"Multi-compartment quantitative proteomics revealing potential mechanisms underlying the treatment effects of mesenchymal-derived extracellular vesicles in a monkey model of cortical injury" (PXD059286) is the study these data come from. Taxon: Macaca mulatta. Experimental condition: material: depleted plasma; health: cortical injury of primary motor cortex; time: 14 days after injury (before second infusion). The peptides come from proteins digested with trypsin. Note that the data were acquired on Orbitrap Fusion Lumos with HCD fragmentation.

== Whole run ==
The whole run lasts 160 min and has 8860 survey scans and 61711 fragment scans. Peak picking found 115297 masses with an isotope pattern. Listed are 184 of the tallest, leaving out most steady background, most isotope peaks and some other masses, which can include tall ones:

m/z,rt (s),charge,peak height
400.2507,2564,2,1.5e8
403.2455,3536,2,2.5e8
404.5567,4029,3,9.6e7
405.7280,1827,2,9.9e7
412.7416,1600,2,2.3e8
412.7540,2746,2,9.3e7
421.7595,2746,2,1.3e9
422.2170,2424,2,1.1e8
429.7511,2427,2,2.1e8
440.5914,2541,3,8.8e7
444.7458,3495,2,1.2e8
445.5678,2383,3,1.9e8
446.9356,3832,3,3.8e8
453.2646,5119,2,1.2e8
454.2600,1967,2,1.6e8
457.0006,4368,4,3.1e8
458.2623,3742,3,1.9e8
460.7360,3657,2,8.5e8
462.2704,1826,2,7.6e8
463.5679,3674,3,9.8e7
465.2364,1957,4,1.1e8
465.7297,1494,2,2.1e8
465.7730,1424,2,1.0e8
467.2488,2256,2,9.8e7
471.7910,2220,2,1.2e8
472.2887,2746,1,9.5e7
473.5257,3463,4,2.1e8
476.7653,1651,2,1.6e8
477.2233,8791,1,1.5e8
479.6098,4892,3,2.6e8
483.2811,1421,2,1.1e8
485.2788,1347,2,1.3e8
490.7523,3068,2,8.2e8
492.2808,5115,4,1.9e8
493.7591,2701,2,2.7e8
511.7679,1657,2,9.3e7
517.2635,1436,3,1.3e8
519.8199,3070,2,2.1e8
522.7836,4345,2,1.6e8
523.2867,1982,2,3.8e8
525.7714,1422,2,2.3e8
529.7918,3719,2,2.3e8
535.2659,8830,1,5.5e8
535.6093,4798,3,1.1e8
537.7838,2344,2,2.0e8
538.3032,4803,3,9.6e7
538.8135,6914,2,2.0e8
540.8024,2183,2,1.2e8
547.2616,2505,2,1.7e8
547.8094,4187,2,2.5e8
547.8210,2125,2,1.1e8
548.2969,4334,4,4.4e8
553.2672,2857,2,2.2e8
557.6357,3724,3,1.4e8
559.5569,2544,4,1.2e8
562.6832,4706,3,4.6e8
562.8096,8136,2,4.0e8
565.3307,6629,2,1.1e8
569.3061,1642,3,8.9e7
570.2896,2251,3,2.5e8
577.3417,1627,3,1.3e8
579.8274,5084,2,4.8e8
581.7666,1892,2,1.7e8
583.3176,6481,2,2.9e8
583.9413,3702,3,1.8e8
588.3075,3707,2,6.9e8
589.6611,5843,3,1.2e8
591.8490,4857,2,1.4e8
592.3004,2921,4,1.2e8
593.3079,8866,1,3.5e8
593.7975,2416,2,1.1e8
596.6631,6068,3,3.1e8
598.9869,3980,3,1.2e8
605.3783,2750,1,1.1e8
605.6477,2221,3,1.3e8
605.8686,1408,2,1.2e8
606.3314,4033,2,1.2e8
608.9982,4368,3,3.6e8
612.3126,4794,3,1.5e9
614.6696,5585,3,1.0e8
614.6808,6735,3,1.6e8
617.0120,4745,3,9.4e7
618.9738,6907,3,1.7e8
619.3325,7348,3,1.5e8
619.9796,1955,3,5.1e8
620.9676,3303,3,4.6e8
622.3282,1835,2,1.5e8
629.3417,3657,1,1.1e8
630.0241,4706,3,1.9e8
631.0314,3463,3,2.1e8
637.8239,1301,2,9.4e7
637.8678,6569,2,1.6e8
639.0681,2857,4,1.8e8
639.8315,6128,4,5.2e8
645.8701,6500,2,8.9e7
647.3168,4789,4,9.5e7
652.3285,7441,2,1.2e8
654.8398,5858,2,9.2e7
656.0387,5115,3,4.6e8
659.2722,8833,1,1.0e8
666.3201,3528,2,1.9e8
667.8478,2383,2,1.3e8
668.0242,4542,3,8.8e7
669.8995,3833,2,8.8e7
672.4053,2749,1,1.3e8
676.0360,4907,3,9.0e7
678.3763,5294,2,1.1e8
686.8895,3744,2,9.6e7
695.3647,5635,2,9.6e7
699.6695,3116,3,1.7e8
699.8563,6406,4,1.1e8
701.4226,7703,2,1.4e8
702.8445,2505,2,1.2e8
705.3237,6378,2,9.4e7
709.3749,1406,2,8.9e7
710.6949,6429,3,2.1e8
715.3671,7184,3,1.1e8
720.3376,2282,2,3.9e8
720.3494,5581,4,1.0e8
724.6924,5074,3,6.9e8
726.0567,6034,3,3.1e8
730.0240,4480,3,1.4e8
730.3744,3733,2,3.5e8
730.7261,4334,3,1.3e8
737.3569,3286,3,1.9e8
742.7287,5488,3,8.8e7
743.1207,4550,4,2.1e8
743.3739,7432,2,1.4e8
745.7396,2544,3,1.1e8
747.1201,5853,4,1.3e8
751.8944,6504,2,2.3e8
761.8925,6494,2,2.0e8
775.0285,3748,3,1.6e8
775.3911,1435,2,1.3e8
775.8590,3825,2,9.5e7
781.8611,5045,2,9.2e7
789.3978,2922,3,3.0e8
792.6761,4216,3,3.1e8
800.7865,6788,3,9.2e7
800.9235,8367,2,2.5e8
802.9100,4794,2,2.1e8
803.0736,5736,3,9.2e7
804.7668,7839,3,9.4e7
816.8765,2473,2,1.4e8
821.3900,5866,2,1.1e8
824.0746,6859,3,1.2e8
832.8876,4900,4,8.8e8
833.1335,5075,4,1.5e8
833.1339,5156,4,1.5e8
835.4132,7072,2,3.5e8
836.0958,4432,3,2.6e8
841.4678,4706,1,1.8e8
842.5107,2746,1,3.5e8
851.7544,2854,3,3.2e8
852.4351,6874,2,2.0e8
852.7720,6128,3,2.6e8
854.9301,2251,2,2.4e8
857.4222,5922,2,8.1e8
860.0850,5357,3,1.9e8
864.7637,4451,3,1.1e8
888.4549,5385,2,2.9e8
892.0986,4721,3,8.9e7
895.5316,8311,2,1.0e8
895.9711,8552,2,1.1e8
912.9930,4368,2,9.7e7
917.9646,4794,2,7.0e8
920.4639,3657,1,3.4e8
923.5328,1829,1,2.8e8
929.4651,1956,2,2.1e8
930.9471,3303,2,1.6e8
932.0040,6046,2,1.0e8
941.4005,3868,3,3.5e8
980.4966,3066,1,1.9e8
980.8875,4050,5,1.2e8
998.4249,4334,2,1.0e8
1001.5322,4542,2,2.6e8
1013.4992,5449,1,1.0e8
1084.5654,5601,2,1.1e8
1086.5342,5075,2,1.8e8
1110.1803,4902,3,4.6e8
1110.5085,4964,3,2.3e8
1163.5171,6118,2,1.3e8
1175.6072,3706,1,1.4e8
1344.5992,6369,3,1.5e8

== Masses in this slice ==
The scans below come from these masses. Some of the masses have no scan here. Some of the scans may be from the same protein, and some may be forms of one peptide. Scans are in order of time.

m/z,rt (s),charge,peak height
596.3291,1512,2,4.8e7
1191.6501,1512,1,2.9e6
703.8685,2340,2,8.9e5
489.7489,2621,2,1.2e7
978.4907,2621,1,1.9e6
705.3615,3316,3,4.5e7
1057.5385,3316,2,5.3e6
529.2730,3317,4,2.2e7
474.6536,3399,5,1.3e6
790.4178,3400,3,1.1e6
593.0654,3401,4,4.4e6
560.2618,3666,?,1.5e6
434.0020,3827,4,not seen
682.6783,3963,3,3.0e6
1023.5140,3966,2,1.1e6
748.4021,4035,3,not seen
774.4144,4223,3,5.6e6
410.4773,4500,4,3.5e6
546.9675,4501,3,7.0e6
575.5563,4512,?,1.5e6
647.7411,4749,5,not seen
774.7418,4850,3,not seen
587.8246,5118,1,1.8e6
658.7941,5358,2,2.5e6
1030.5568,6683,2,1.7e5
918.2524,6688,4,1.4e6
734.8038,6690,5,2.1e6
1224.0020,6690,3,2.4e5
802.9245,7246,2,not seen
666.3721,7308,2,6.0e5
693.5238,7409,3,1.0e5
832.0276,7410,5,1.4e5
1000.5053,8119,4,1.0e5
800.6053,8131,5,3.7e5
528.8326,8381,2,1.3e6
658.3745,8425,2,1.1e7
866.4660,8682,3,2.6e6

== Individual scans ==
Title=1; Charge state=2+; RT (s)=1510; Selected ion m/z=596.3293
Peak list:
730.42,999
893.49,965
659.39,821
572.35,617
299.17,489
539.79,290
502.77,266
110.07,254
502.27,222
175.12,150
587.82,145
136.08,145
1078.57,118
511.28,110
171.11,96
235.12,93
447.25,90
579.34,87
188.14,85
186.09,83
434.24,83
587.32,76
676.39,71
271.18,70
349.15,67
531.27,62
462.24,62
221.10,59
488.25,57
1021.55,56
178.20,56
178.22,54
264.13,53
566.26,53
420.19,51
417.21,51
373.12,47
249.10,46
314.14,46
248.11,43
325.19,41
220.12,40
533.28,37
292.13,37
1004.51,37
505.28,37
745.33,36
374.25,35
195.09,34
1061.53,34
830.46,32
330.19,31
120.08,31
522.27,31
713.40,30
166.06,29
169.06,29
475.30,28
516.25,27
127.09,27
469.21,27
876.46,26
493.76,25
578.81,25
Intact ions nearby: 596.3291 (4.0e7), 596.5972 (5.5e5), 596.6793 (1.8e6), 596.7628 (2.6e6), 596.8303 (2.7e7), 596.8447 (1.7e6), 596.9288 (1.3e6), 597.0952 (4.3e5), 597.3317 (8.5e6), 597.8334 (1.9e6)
Peaks accounted for:
y1: 175.12
y3: 374.25
y4: 475.30
y5: 572.35
y6: 659.39
y6(2+): 330.19
y7: 730.42
y8: 893.49
y8(2+): 447.25
y9: 1021.55
y9(2+): 511.28
y10: 1078.57
y10(2+): 539.79
b2: 171.11
b3: 299.17
b4: 462.24
b5: 533.28
y7-NH3: 713.40
y8-NH3: 876.46
y9-NH3: 1004.51
y9-H2O(2+): 502.27
y9-NH3(2+): 502.77
y10-NH3: 1061.53
y10-NH3(2+): 531.27
b5-NH3: 516.25
a3: 271.18
a4: 434.24
a5: 505.28
precursor-H2O(2+): 587.32
precursor-NH3(2+): 587.82
int. GQ: 186.09
int. QY-CO: 264.13
int. QY: 292.13
int. GQY: 349.15
int. GQYA: 420.19
Imm-Y: 136.08
Candidate: LGQYASPTAKR [99%]
From: Complement C4-B preproprotein (C4B, H9YW54)

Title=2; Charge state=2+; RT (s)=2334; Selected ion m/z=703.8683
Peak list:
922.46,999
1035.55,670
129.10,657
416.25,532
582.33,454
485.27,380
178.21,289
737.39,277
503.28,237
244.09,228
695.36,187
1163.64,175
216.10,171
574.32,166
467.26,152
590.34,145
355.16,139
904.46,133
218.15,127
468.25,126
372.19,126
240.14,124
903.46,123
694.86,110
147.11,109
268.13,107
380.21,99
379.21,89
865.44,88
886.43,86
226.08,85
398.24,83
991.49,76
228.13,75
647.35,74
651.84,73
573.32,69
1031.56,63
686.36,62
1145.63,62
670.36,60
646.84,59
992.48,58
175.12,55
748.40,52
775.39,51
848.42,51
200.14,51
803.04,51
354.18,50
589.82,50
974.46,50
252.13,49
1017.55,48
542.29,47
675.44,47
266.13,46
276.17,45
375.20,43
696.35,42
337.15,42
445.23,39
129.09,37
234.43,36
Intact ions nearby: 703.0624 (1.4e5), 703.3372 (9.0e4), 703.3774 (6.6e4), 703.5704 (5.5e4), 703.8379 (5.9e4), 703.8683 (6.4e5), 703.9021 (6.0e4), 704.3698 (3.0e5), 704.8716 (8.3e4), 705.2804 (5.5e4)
Peaks accounted for:
y1: 147.11
y2: 218.15
y4: 416.25
y5: 503.28
y6: 574.32
y7: 737.39
y8: 865.44
y9: 922.46
y10: 1035.55
y11: 1163.64
y11(2+): 582.33
b2: 244.09
b3: 372.19
b4: 485.27
b5: 542.29
b6: 670.36
b8: 904.46
b9: 991.49
y1-H2O: 129.10
y2-H2O: 200.14
y4-H2O: 398.24
y8-NH3: 848.42
y10-H2O: 1017.55
y11-H2O: 1145.63
y11-H2O(2+): 573.32
b2-H2O: 226.08
b3-H2O: 354.18
b3-NH3: 355.16
b4-H2O: 467.26
b9-NH3: 974.46
a2: 216.10
precursor-H2O(2+): 694.86
precursor-NH3(2+): 695.36
Candidate: NEKLGQYASPTAK [99%]
From: Complement C4-B preproprotein (C4B, H9YW54)

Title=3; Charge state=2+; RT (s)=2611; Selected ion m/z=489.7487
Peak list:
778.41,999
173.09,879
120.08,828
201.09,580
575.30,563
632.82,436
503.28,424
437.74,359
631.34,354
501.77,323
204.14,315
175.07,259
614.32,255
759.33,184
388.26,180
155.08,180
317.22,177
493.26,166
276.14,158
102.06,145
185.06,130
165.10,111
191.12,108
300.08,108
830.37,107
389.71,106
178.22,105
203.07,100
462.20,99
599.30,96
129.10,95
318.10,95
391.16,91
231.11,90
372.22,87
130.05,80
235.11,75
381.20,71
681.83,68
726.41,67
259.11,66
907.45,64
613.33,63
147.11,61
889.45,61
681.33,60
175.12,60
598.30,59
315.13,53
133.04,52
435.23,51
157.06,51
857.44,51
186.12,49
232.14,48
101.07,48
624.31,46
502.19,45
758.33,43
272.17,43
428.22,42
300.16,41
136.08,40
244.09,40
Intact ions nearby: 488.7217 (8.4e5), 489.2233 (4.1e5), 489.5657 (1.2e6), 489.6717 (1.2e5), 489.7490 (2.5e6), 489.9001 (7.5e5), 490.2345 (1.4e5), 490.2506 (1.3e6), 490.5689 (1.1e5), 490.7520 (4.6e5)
Peaks accounted for:
y1: 147.11
y2: 204.14
y3: 317.22
y4: 388.26
y5: 503.28
y6: 631.34
y7: 778.41
y7(2+): 389.71
y8: 907.45
b2: 201.09
y1-H2O: 129.10
y2-H2O: 186.12
y6-H2O: 613.33
y6-NH3: 614.32
y7-NH3(2+): 381.20
y8-H2O: 889.45
b7-NH3: 758.33
a2: 173.09
int. QD: 244.09
int. FQ: 276.14
int. DAL: 300.16
int. QDA: 315.13
int. FQD: 391.16
int. QDAL: 428.22
int. FQDA: 462.20
Imm-Q: 101.07
Imm-E: 102.06
Imm-F: 120.08
Candidate: AEFQDALGK [99%]
From: Complement C4-B preproprotein (C4B, H9YW54)

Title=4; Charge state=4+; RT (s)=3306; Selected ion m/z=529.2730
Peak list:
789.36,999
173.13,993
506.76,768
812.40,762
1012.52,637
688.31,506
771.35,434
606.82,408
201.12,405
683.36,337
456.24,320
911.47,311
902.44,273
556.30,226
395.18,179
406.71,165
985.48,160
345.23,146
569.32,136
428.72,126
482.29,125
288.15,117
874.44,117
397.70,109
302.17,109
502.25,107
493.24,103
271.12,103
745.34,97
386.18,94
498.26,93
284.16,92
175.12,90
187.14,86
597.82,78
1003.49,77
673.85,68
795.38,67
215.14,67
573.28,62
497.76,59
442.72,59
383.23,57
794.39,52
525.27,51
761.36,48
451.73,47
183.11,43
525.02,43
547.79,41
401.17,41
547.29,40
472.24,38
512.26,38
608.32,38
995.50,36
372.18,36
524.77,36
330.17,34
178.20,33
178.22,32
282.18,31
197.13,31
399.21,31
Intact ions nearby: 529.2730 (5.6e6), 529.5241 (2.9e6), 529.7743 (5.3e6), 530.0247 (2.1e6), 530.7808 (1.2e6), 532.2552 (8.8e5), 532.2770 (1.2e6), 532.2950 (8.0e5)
Peaks accounted for:
y1: 175.12
y3: 345.23
y4: 482.29
y5: 569.32
y6: 683.36
y7: 812.40
y7(2+): 406.71
y8: 911.47
y8(2+): 456.24
y9: 1012.52
y9(2+): 506.76
y10(2+): 556.30
y11(2+): 606.82
b2: 288.15
b4: 472.24
b5: 573.28
b6: 688.31
b7: 789.36
b7(2+): 395.18
b8: 902.44
b8(2+): 451.73
b9: 1003.49
b9(2+): 502.25
y7-H2O: 794.39
y7-NH3: 795.38
y7-H2O(2+): 397.70
y9-NH3: 995.50
y9-H2O(2+): 497.76
y9-NH3(2+): 498.26
y10-H2O(2+): 547.29
y10-NH3(2+): 547.79
y11-H2O(2+): 597.82
b2-NH3: 271.12
b7-H2O: 771.35
b7-H2O(2+): 386.18
b8-H2O(2+): 442.72
b9-H2O: 985.48
b9-H2O(2+): 493.24
a7: 761.36
a8: 874.44
precursor-H2O(4+): 524.77
precursor-NH3(4+): 525.02
int. TV-CO: 173.13
int. TV-H2O: 183.11
int. TI-CO: 187.14
int. TI-H2O: 197.13
int. TV: 201.12
int. TI: 215.14
int. TVT-H2O: 284.16
int. TVT: 302.17
int. DTI: 330.17
int. PSTD: 401.17
precursor-NH3(4+) iso1: 525.27
Candidate: MRPSTDTITVTVENSHGLR [99%]
From: Complement C4-B preproprotein (C4B, H9YW54)

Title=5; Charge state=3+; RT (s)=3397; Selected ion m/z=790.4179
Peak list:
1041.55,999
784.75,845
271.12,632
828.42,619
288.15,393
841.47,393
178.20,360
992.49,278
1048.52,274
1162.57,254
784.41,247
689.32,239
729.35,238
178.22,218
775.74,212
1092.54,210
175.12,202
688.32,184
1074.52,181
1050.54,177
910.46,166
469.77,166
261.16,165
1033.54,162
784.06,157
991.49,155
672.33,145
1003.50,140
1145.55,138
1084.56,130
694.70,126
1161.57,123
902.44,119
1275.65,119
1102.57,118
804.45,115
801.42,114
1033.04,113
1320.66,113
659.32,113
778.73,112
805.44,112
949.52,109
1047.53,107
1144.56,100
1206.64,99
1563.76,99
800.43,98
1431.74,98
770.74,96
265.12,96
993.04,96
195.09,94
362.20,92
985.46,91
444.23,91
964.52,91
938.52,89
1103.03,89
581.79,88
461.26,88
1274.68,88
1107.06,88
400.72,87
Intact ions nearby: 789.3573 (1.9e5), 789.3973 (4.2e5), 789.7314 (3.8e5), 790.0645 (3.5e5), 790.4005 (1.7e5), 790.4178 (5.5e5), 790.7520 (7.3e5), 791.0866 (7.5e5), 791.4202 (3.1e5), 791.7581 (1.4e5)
Compared with scan 4, this peptide measures about 255.17 Da heavier. The peaks in common include scan 4's b2, b6, b8, b9 and y1. Shifted by that mass: scan 4's y6 to 938.52 (y8 here).
Peaks accounted for:
y1: 175.12
y8: 938.52
y8(2+): 469.77
y15(2+): 841.47
y17(2+): 949.52
y18(2+): 993.04
y19(2+): 1041.55
y19(3+): 694.70
b2: 288.15
b6: 688.32
b8: 902.44
b9: 1003.50
b10: 1102.57
b13: 1431.74
b19(2+): 1048.52
y8-NH3(2+): 461.26
y9-NH3: 1050.54
y19-NH3(2+): 1033.04
b2-NH3: 271.12
b10-H2O: 1084.56
precursor-H2O(3+): 784.41
precursor-NH3(3+): 784.75
int. HG: 195.09
y19-NH3(2+) iso1: 1033.54
Candidate: MRPSTDTITVTVENSHGLRVR [99%]
From: Complement C4-B preproprotein (C4B, H9YW54)
Probably mixed in: LRTEGDGVYTLNNEKQWTNK (3+, m/z 789.40): y2 261.16, y3 362.20, b6 672.33, b7 729.35, y6 804.45, b8 828.42, b9 991.49, y8 1047.53, b10 1092.54, y9 1161.57

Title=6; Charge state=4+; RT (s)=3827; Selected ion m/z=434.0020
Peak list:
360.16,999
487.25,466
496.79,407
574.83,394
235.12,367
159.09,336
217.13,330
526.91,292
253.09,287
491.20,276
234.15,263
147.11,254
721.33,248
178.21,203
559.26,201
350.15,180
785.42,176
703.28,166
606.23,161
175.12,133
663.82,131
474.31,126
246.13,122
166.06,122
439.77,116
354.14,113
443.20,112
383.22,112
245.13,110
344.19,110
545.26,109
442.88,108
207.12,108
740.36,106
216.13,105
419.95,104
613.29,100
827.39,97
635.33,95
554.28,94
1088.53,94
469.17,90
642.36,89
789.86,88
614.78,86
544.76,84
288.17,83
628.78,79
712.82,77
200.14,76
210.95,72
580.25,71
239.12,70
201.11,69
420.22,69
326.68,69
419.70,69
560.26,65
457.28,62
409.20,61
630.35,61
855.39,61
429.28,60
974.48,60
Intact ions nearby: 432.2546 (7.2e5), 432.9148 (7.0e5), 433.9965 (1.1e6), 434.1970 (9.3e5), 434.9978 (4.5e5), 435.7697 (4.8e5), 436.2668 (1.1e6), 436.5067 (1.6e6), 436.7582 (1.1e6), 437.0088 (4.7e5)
Peaks accounted for:
y1: 175.12
y5(2+): 326.68
y6(2+): 383.22
y7(2+): 439.77
y8(2+): 496.79
y10(2+): 574.83
b3: 344.19
b4: 457.28
b6: 642.36
y5-NH3: 635.33
y11-NH3(2+): 630.35
a4: 429.28
Candidate: KTNIQGVNLLFSSRR [99%]
From: Complement C4-B preproprotein (C4B, H9YW54)

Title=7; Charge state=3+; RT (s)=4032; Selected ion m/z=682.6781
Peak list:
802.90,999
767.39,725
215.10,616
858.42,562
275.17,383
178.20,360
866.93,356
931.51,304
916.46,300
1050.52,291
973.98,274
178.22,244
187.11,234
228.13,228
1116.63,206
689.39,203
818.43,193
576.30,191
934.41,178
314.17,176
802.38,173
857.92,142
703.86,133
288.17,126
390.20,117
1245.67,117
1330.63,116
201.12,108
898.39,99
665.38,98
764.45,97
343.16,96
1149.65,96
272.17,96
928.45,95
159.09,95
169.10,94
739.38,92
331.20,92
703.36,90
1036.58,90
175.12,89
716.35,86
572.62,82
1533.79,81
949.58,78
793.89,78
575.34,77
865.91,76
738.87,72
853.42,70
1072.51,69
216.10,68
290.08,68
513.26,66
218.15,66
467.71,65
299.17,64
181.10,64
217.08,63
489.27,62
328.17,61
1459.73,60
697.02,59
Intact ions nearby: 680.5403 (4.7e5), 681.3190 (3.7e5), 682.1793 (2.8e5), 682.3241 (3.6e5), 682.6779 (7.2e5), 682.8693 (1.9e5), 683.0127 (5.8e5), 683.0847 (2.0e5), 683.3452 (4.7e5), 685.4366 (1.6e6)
Peaks accounted for:
y2: 218.15
y3: 275.17
y4: 390.20
y5: 489.27
y6: 576.30
y7: 689.39
y8: 818.43
y9: 931.51
y11: 1116.63
y12: 1245.67
y13(2+): 703.36
y14(2+): 738.87
y15(2+): 767.39
y16(2+): 802.90
y17(2+): 866.93
y18(2+): 916.46
y19(2+): 973.98
b2: 215.10
b3: 314.17
b5: 513.26
y2-NH3: 201.12
y14-NH3: 1459.73
y16-H2O(2+): 793.89
y17-H2O(2+): 857.92
y17-NH3(2+): 858.42
a2: 187.11
int. VQ: 228.13
int. C(cam)E: 290.08
int. VQA: 299.17
int. DVQ: 343.16
y13(2+) iso1: 703.86
y14(2+) iso1: 739.38
Candidate: VDVQAGAC(cam)EGKLELSVDGAK [99%]
From: Complement C4-B preproprotein (C4B, H9YW54)

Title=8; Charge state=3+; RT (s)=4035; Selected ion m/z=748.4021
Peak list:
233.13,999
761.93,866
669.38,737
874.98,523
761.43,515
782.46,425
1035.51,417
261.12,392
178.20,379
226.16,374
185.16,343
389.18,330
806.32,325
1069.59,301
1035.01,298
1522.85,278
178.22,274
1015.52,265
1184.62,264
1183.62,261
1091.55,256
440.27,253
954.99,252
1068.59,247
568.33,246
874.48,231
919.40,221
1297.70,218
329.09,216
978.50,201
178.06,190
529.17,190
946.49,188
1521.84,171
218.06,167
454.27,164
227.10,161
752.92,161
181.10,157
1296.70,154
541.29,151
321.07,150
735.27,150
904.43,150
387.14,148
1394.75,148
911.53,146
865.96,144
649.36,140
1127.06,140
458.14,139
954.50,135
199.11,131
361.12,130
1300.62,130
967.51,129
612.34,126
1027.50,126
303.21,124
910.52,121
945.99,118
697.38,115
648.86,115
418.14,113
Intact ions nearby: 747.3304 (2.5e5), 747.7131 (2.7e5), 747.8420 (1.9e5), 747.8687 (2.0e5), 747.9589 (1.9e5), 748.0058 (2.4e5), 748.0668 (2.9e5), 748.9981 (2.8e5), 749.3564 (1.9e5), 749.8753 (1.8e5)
Peaks accounted for:
y9: 978.50
y13(2+): 697.38
y16(2+): 865.96
y19(2+): 1015.52
b18-H2O(2+): 954.50
b18-NH3(2+): 954.99
a2: 185.16
Candidate: LVNGQSHISLSKAEFQDALGK with an M+1 precursor [40%]
From: Complement C4-B preproprotein (C4B, H9YW54), if the peptide is right

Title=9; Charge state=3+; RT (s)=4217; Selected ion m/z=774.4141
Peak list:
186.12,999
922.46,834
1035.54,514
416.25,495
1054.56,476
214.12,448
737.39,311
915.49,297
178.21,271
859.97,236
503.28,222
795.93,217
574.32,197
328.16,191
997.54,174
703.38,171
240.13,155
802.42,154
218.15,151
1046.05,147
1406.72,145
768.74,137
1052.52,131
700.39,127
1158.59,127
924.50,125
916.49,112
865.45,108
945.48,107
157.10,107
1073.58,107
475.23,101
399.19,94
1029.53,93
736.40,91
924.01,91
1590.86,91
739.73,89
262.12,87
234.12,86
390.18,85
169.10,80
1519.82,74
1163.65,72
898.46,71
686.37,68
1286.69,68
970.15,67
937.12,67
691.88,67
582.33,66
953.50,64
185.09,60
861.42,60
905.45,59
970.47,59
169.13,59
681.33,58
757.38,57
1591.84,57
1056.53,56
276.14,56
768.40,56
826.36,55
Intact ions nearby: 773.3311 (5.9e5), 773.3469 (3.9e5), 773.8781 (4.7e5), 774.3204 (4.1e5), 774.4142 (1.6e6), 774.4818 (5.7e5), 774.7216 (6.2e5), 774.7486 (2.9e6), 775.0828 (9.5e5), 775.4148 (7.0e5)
Compared with scan 2, the neutral mass is about 914.50 Da heavier. Shared peaks include that scan's y5, y6, y7, y8, y9, y10, y11 and y11(2+). Shifted by that mass: that scan's b2 to 1158.59 (b10 here), b3 to 1286.69 (b11 here).
Peaks accounted for:
y2: 218.15
y4: 416.25
y5: 503.28
y6: 574.32
y7: 737.39
y8: 865.45
y9: 922.46
y10: 1035.54
y11: 1163.65
y11(2+): 582.33
y13: 1406.72
y14: 1519.82
y15: 1590.86
y15(2+): 795.93
y16(2+): 859.97
y17(2+): 924.01
y18(2+): 997.54
y19(2+): 1054.56
y19(3+): 703.38
y20(3+): 736.40
b2: 214.12
b3: 328.16
b4: 475.23
b7: 802.42
b8: 915.49
b9: 1029.53
b10: 1158.59
b11: 1286.69
b12(2+): 700.39
b17(2+): 953.50
y9-NH3: 905.45
y19-NH3(2+): 1046.05
b12-NH3(2+): 691.88
a2: 186.12
precursor-H2O(3+): 768.40
precursor-NH3(3+): 768.74
int. SP-CO: 157.10
int. SP: 185.09
int. NF-CO: 234.12
int. NF: 262.12
int. FQ: 276.14
int. NFQ: 390.18
Candidate: NVNFQKAINEKLGQYASPTAK [99%]
From: Complement C4-B preproprotein (C4B, H9YW54)

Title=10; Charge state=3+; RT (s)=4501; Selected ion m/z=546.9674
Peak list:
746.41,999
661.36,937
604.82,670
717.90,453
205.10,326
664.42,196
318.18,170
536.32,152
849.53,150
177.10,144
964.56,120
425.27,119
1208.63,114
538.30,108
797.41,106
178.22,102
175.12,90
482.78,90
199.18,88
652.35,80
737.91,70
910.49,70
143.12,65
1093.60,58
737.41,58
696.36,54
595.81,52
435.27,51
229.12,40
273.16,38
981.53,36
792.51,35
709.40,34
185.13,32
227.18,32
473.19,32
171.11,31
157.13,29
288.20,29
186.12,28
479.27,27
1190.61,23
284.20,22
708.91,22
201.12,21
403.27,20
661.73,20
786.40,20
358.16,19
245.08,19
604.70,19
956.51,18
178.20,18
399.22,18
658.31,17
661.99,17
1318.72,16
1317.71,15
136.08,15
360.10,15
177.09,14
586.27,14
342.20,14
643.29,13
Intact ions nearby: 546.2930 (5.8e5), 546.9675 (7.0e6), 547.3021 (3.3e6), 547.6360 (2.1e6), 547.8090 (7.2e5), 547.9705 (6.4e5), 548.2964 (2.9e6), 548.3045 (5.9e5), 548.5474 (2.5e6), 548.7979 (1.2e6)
Peaks accounted for:
y1: 175.12
y2: 288.20
y3: 435.27
y4: 536.32
y5: 664.42
y6: 792.51
y7: 849.53
y7(2+): 425.27
y8: 964.56
y8(2+): 482.78
y9: 1093.60
y10: 1208.63
y10(2+): 604.82
y11(2+): 661.36
y12(2+): 717.90
y13(2+): 746.41
b2: 205.10
b3: 318.18
y9-H2O(2+): 538.30
y10-H2O(2+): 595.81
y11-H2O(2+): 652.35
y13-H2O(2+): 737.41
a2: 177.10
int. GL-CO: 143.12
int. GL: 171.11
int. GK: 186.12
int. LL-CO: 199.18
int. LD-CO: 201.12
int. LL: 227.18
int. LD: 229.12
int. DE: 245.08
int. GLL: 284.20
int. LLD: 342.20
int. LDE: 358.16
int. DED: 360.10
int. GLLD: 399.22
int. LDED: 473.19
y13-H2O(2+) iso1: 737.91
Candidate: FGLLDEDGKKTFLR [99%]
From: Complement C4-B preproprotein (C4B, H9YW54)

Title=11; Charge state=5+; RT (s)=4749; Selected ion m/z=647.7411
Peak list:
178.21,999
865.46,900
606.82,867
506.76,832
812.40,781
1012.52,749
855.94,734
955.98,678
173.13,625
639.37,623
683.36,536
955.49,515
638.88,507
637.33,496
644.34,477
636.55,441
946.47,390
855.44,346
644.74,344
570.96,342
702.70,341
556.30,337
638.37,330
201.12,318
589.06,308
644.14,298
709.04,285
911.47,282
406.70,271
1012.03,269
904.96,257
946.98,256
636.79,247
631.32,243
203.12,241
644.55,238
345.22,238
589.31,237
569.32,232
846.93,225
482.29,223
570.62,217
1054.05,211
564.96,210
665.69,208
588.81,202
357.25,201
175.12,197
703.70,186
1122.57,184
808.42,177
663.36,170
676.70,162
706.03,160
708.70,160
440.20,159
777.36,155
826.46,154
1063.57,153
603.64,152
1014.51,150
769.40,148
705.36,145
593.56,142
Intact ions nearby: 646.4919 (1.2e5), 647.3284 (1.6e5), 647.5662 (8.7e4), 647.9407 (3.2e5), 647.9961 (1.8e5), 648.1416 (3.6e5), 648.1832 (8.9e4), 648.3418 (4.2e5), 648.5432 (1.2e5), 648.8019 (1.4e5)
Compared with scan 4, this peptide measures about 1120.61 Da heavier. The peaks in common include that scan's y6, y7, y7(2+), y8, y9, y9(2+), y10(2+) and y11(2+). Shifted by that mass, divided by the ion's charge: scan 4's b7(2+) to 955.49 (b16(2+) here), b8(2+) to 1012.03 (b17(2+) here).
Peaks accounted for:
y1: 175.12
y3: 345.22
y4: 482.29
y5: 569.32
y6: 683.36
y7: 812.40
y7(2+): 406.70
y8: 911.47
y9: 1012.52
y9(2+): 506.76
y10(2+): 556.30
y11(2+): 606.82
y12(2+): 663.36
y19(3+): 705.36
b7: 865.46
b15(2+): 904.96
b15(3+): 603.64
b16(2+): 955.49
b17(2+): 1012.03
b18(3+): 708.70
b16-H2O(2+): 946.47
b16-NH3(2+): 946.98
b18-NH3(2+): 1054.05
precursor-H2O(5+): 644.14
precursor-NH3(5+): 644.34
int. TV-CO: 173.13
int. TV: 201.12
b18(3+) iso1: 709.04
b16(2+) iso1: 955.98
Candidate: YRVFALDQKMRPSTDTITVTVENSHGLR [99%]
From: Complement C4-B preproprotein (C4B, H9YW54)

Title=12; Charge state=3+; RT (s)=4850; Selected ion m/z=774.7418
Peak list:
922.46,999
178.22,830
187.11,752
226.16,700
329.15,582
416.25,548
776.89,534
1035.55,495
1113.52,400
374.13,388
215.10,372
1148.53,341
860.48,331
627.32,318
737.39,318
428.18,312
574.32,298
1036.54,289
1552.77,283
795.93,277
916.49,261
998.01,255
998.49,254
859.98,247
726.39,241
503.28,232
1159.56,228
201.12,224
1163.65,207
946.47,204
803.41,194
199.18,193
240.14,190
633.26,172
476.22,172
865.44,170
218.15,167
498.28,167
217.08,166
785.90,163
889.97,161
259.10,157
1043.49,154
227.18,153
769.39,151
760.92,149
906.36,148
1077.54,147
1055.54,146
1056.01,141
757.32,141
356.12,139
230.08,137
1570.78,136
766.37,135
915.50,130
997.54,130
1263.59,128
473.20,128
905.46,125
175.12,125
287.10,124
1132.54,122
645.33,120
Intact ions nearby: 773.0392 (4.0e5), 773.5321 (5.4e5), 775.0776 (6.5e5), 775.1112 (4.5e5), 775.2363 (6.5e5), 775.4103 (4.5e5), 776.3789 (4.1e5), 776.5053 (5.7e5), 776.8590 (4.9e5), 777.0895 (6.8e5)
Compared with scan 9, the neutral mass is about 0.98 Da heavier. Recurring here: that scan's y7, y8, y9, y10, y11, y15(2+), y16(2+) and y18(2+). Moved by the same mass: that scan's b2 to 215.10, b3 to 329.15, b4 to 476.22, b7 to 803.41, b8 to 916.49.
Peaks accounted for:
y2: 218.15
y4: 416.25
y5: 503.28
y6: 574.32
y7: 737.39
y8: 865.44
y9: 922.46
y10: 1035.55
y11: 1163.65
y15(2+): 795.93
y16(2+): 859.98
y18(2+): 997.54
b2: 215.10
b3: 329.15
b4: 476.22
b7: 803.41
b8: 916.49
b10: 1159.56
y2-NH3: 201.12
y17-NH3(2+): 915.50
a2: 187.11
y16(2+) iso1: 860.48
Candidate: N(deam)VNFQKAINEKLGQYASPTAK [95%]
From: Complement C4-B preproprotein (C4B, H9YW54)

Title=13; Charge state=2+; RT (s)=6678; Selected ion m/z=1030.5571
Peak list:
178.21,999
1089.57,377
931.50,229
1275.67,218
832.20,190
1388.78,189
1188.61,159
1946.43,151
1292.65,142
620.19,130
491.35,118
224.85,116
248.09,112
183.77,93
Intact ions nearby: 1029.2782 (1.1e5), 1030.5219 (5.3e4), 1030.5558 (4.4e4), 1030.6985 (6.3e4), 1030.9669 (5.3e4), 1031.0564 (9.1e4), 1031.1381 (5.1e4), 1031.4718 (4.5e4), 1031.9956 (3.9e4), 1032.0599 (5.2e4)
Peaks accounted for:
y9: 931.50
y11: 1089.57
y13: 1275.67
y14: 1388.78
Candidate: TISELQLSVSAGSPYPAIAR [60%]
From: Complement C4-B preproprotein (C4B, H9YW54), if the peptide is right

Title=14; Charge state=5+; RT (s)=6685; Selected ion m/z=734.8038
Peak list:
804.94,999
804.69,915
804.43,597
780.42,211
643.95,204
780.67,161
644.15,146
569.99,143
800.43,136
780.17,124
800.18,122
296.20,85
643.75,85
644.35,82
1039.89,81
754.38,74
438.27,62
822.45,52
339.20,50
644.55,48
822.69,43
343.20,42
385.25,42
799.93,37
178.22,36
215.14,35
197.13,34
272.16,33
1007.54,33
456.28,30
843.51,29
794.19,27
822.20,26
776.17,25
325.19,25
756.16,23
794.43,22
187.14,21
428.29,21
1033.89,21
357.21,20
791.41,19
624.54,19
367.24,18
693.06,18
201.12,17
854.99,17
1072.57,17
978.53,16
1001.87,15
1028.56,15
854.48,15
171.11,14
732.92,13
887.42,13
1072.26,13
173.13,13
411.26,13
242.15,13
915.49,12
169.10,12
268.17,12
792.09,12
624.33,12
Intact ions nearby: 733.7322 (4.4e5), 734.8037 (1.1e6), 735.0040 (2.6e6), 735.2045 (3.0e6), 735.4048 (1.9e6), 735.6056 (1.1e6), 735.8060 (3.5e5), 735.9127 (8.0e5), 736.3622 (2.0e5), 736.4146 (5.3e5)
Peaks accounted for:
y7: 843.51
y13(2+): 732.92
y15(2+): 854.48
y15(3+): 569.99
y27(3+): 978.53
y28(3+): 1007.54
y29(3+): 1039.89
b2: 215.14
b4: 385.25
b5: 456.28
b2-H2O: 197.13
b3-H2O: 296.20
b4-H2O: 367.24
b5-H2O: 438.27
a2: 187.14
a5: 428.29
Candidate: LTVAAPPSGGPGFLSIERPDSRPPRVGDTLNLNLR [90%]
From: Complement C4-B preproprotein (C4B, H9YW54)

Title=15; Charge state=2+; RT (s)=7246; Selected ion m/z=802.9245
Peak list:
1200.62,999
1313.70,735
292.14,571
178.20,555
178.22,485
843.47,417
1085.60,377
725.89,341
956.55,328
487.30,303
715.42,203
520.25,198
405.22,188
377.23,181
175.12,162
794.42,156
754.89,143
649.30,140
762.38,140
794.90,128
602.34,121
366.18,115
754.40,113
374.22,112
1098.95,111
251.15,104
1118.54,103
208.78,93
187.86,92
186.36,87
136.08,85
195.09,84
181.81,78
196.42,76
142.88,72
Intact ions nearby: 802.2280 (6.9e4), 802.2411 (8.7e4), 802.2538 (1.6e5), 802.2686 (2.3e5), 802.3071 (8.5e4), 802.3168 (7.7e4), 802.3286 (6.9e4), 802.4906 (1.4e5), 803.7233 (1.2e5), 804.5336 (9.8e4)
Peaks accounted for:
y1: 175.12
y3: 374.22
y4: 487.30
y6: 715.42
y7: 843.47
y8: 956.55
y9: 1085.60
y10: 1200.62
y11: 1313.70
y12(2+): 725.89
y13(2+): 754.40
b3: 292.14
b4: 405.22
b5: 520.25
b6: 649.30
b7: 762.38
a4: 377.23
int. GH: 195.09
int. HL: 251.15
y13(2+) iso1: 754.89
Candidate: PGHLDEIQLDIQAR [99%]
From: Complement C4-B preproprotein (C4B, H9YW54)

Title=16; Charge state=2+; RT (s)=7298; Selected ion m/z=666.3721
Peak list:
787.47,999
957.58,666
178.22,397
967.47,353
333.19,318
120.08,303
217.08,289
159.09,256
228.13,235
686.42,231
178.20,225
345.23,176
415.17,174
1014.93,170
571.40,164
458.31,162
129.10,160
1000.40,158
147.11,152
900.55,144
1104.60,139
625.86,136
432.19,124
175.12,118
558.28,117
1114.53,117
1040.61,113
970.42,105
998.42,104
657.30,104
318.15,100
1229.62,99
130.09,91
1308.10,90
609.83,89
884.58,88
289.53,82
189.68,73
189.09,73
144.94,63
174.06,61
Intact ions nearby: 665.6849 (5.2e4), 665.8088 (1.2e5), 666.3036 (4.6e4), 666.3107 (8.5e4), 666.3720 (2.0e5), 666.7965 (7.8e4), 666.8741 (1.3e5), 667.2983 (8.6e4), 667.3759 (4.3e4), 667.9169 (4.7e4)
Peaks accounted for:
y1: 175.12
y3: 345.23
y4: 458.31
y5: 571.40
y6: 686.42
y7: 787.47
y8: 900.55
y9: 957.58
y10: 1104.60
y11(2+): 609.83
b2: 228.13
b4: 432.19
y10-CH4SO: 1040.61
b4-NH3: 415.17
int. TD-CO: 189.09
int. TD: 217.08
int. M(ox)GI: 318.15
Candidate: LNM(ox)GITDLLGLR [99%]
From: Complement C4-B preproprotein (C4B, H9YW54)

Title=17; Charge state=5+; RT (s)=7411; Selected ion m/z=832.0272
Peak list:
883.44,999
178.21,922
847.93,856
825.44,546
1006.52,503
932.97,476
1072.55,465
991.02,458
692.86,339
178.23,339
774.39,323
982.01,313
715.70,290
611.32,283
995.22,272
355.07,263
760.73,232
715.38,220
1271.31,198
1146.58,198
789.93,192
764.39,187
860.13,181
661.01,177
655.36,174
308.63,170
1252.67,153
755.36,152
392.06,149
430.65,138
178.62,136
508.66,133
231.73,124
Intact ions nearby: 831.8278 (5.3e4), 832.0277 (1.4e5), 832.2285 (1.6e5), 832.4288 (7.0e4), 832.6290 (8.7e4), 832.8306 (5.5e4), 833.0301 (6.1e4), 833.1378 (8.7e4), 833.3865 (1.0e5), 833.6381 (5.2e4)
Peaks accounted for:
y11(2+): 611.32
y12(2+): 692.86
y13(2+): 774.39
y14(2+): 847.93
y15(2+): 883.44
y16(2+): 932.97
y17(2+): 1006.52
b14(2+): 789.93
b15(2+): 825.44
b18(2+): 991.02
b18(3+): 661.01
b19(2+): 1072.55
b19(3+): 715.38
b20(3+): 764.39
b18-H2O(2+): 982.01
Candidate: RTVTSVSVFVDHHLAPSFYFVAFYYHGDRPVANSLR with an M+1 precursor [90%]
From: Complement C4-B preproprotein (C4B, H9YW54)

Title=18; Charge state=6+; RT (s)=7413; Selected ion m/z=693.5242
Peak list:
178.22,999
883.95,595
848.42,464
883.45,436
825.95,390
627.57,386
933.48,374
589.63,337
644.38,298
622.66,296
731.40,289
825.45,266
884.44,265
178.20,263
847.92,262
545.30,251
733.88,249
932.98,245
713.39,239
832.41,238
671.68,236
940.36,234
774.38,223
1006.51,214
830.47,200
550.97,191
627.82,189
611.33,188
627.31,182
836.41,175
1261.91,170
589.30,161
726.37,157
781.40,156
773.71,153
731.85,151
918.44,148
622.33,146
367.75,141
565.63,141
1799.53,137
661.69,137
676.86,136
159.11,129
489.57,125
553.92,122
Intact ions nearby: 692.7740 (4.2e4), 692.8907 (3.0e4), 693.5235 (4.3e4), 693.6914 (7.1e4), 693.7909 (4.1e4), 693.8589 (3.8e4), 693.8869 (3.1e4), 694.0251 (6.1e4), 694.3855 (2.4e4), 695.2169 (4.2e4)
Peaks accounted for:
y11(2+): 611.33
y13(2+): 774.38
y14(2+): 847.92
y15(2+): 883.45
y15(3+): 589.30
y16(2+): 932.98
y16(3+): 622.33
y17(2+): 1006.51
b5: 545.30
b6: 644.38
b7: 731.40
b8: 830.47
b15(2+): 825.45
b7-H2O: 713.39
b14-NH3(2+): 781.40
y16(3+) iso1: 622.66
b15(2+) iso1: 825.95
y14(2+) iso1: 848.42
y15(2+) iso1: 883.95
y16(2+) iso1: 933.48
Candidate: RTVTSVSVFVDHHLAPSFYFVAFYYHGDRPVANSLR with an M+1 precursor [90%]
From: Complement C4-B preproprotein (C4B, H9YW54)

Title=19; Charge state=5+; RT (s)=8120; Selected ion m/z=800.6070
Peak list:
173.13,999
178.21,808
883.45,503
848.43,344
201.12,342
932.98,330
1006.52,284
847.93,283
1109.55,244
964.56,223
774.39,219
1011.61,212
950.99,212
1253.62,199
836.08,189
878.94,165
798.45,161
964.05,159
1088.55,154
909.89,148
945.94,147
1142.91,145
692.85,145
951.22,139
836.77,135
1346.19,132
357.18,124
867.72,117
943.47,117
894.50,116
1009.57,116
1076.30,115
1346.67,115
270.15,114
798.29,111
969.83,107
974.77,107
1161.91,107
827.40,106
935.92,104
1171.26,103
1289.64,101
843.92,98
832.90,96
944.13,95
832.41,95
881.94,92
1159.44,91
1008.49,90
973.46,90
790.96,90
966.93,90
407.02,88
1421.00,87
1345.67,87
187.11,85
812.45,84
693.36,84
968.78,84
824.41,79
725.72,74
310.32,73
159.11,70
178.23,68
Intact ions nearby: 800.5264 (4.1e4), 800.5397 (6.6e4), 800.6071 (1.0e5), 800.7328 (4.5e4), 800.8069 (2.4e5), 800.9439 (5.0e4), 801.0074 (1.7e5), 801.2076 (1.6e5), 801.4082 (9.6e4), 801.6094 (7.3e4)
Peaks accounted for:
y12(2+): 692.85
y13(2+): 774.39
y14(2+): 847.93
y15(2+): 883.45
y16(2+): 932.98
y17(2+): 1006.52
y21(2+): 1253.62
y21(3+): 836.08
y23(2+): 1345.67
y30(3+): 1171.26
b2: 201.12
y9-H2O: 1009.57
a2: 173.13
y14(2+) iso1: 848.43
Candidate: TVTSVSVFVDHHLAPSFYFVAFYYHGDRPVANSLR [90%]
From: Complement C4-B preproprotein (C4B, H9YW54)

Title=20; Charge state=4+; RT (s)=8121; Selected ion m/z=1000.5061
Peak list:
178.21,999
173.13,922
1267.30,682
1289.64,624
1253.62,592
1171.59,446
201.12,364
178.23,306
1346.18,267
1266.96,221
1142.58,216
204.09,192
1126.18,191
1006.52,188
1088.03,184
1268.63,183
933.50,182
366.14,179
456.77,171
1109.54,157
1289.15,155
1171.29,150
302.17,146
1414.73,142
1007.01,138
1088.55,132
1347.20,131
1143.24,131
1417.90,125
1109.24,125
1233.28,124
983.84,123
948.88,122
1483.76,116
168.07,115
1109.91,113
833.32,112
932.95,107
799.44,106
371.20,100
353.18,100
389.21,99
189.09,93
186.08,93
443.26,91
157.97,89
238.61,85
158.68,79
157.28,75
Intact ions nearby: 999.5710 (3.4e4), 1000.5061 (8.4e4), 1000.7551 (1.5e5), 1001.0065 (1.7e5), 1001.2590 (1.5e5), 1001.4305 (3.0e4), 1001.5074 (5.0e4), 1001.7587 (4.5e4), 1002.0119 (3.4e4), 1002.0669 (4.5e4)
The same neutral mass as scan 19, at another charge and at about the same time. Recurring here: scan 19's b2, y17(2+) and y21(2+).
Peaks accounted for:
y8(2+): 456.77
y17(2+): 1006.52
y18(2+): 1088.03
y21(2+): 1253.62
y22(2+): 1289.15
y28(3+): 1109.24
y32(3+): 1233.28
y33(3+): 1266.96
b2: 201.12
b3: 302.17
b4: 389.21
b4-H2O: 371.20
a2: 173.13
y33(3+) iso1: 1267.30
Candidate: TVTSVSVFVDHHLAPSFYFVAFYYHGDRPVANSLR [90%]
From: Complement C4-B preproprotein (C4B, H9YW54)

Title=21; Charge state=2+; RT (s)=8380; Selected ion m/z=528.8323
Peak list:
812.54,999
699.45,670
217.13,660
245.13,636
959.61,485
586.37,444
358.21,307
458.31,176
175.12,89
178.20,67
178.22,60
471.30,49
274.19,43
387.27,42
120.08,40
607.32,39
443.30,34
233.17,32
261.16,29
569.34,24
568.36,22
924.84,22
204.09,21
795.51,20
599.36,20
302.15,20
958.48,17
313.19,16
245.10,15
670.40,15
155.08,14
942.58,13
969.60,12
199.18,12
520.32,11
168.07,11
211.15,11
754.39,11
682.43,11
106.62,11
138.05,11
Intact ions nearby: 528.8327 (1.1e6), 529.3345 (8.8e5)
Peaks accounted for:
y1: 175.12
y2: 274.19
y3: 387.27
y4: 458.31
y5: 586.37
y6: 699.45
y7: 812.54
y8: 959.61
b2: 245.13
b3: 358.21
b4: 471.30
b5: 599.36
y5-NH3: 569.34
y6-NH3: 682.43
y7-NH3: 795.51
y8-NH3: 942.58
a2: 217.13
a4: 443.30
precursor-NH3(2+): 520.32
int. FL-CO: 233.17
int. FL: 261.16
int. LQA: 313.19
Imm-F: 120.08
Candidate: PFLLQALVR [99%]
From: Complement C4-B preproprotein (C4B, H9YW54)

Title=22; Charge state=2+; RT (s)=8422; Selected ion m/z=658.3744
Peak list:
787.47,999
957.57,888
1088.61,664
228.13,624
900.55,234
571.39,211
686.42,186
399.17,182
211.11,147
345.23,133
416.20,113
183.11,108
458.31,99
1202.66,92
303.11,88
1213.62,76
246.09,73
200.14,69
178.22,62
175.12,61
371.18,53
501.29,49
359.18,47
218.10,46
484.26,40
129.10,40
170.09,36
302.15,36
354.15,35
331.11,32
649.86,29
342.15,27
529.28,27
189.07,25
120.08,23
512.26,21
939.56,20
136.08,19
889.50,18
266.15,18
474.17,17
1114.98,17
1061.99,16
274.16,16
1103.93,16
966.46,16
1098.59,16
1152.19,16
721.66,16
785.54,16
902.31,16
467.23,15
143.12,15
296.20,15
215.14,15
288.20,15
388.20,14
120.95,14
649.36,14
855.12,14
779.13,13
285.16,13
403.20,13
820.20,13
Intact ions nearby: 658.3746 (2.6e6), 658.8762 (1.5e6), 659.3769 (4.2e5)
Against scan 16, the neutral mass is about 16.00 Da lighter. Recurring here: that scan's y1, y3, y4, y5, y6, y7, y8 and y9. Moved by the same mass: scan 16's b4 to 416.20, y10 to 1088.61.
Peaks accounted for:
y1: 175.12
y2: 288.20
y3: 345.23
y4: 458.31
y5: 571.39
y6: 686.42
y7: 787.47
y8: 900.55
y9: 957.57
y10: 1088.61
y11: 1202.66
b2: 228.13
b3: 359.18
b4: 416.20
b5: 529.28
y9-H2O: 939.56
b2-NH3: 211.11
b3-NH3: 342.15
b4-NH3: 399.17
b5-NH3: 512.26
a2: 200.14
a4: 388.20
a5: 501.29
precursor-H2O(2+): 649.36
precursor-NH3(2+): 649.86
int. MG: 189.07
int. IT: 215.14
int. NM-CO: 218.10
int. NM: 246.09
int. MGI: 302.15
int. NMG: 303.11
int. MGIT: 403.20
Candidate: LNMGITDLLGLR [99%]
From: Complement C4-B preproprotein (C4B, H9YW54)

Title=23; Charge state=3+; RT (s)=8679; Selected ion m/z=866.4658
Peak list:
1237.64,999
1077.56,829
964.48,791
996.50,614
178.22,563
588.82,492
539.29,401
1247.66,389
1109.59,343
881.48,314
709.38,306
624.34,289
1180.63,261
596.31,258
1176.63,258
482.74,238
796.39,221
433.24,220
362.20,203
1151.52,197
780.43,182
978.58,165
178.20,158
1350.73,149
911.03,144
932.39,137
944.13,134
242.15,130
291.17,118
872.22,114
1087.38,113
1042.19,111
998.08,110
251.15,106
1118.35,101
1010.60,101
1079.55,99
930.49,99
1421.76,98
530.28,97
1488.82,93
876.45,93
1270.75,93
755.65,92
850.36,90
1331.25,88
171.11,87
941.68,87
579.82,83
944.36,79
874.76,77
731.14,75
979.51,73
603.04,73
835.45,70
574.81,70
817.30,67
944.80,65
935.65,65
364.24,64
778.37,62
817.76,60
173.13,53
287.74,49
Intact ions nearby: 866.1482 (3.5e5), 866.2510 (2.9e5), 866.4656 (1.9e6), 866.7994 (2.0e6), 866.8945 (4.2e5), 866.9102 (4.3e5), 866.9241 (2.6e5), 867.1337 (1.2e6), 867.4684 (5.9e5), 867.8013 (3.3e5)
Peaks accounted for:
y3: 291.17
y4: 362.20
y5: 433.24
y6: 596.31
y8: 780.43
y9: 881.48
y10: 996.50
y11: 1109.59
y12: 1180.63
y13: 1237.64
y14: 1350.73
y15: 1421.76
b2: 251.15
b3: 364.24
b7: 796.39
b9: 964.48
b9(2+): 482.74
b10: 1077.56
b10(2+): 539.29
b11: 1176.63
b11(2+): 588.82
b12: 1247.66
b12(2+): 624.34
b15: 1488.82
b7-H2O: 778.37
b10-H2O(2+): 530.28
b11-H2O(2+): 579.82
int. VA: 171.11
int. ALG: 242.15
Candidate: LHLETDSPALVALGALDTALYAAGSK [99%]
From: Complement C4-B preproprotein (C4B, H9YW54)

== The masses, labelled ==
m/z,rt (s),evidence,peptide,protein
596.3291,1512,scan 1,LGQYASPTAKR,C4B
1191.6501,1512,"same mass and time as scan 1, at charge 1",LGQYASPTAKR,C4B
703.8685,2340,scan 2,NEKLGQYASPTAK,C4B
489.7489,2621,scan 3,AEFQDALGK,C4B
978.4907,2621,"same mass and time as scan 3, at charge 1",AEFQDALGK,C4B
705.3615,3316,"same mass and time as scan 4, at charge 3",MRPSTDTITVTVENSHGLR,C4B
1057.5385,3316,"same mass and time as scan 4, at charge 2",MRPSTDTITVTVENSHGLR,C4B
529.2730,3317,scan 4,MRPSTDTITVTVENSHGLR,C4B
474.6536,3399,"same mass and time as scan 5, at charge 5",MRPSTDTITVTVENSHGLRVR,C4B
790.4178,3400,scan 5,MRPSTDTITVTVENSHGLRVR,C4B
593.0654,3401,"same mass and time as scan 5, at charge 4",MRPSTDTITVTVENSHGLRVR,C4B
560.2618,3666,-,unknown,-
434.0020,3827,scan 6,KTNIQGVNLLFSSRR,C4B
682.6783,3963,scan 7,VDVQAGAC(cam)EGKLELSVDGAK,C4B
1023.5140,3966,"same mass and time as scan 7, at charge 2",VDVQAGAC(cam)EGKLELSVDGAK,C4B
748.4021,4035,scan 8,LVNGQSHISLSKAEFQDALGK with an M+1 precursor (only a guess),"C4B, if the peptide is right"
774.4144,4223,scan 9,NVNFQKAINEKLGQYASPTAK,C4B
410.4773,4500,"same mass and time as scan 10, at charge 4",FGLLDEDGKKTFLR,C4B
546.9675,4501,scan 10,FGLLDEDGKKTFLR,C4B
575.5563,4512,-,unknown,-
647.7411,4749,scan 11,YRVFALDQKMRPSTDTITVTVENSHGLR,C4B
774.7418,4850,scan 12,N(deam)VNFQKAINEKLGQYASPTAK,C4B
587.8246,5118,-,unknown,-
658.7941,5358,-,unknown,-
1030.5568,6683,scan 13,TISELQLSVSAGSPYPAIAR (uncertain),"C4B, if the peptide is right"
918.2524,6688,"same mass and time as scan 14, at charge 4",LTVAAPPSGGPGFLSIERPDSRPPRVGDTLNLNLR,C4B
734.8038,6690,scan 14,LTVAAPPSGGPGFLSIERPDSRPPRVGDTLNLNLR,C4B
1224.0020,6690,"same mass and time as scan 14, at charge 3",LTVAAPPSGGPGFLSIERPDSRPPRVGDTLNLNLR,C4B
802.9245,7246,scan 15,PGHLDEIQLDIQAR,C4B
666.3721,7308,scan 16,LNM(ox)GITDLLGLR,C4B
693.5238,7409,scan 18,RTVTSVSVFVDHHLAPSFYFVAFYYHGDRPVANSLR with an M+1 precursor,C4B
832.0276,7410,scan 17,RTVTSVSVFVDHHLAPSFYFVAFYYHGDRPVANSLR with an M+1 precursor,C4B
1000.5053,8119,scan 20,TVTSVSVFVDHHLAPSFYFVAFYYHGDRPVANSLR,C4B
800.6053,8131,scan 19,TVTSVSVFVDHHLAPSFYFVAFYYHGDRPVANSLR,C4B
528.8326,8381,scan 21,PFLLQALVR,C4B
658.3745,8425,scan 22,LNMGITDLLGLR,C4B
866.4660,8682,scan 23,LHLETDSPALVALGALDTALYAAGSK,C4B

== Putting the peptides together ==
- Scans 1, 2, 3, 4, 5, 6, 7, 9, 10, 11, 12, 14, 15, 16, 17, 18, 19, 20, 21, 22 and 23: 17 peptides of Complement C4-B preproprotein (C4B, H9YW54). These scans cover residues 124-138, 158-187, 256-269, 284-297, 317-337, 383-391, 460-494, 524-579, 589-614 and 680-701 of its 1744 residues. Scans 8 and 13 may belong here too.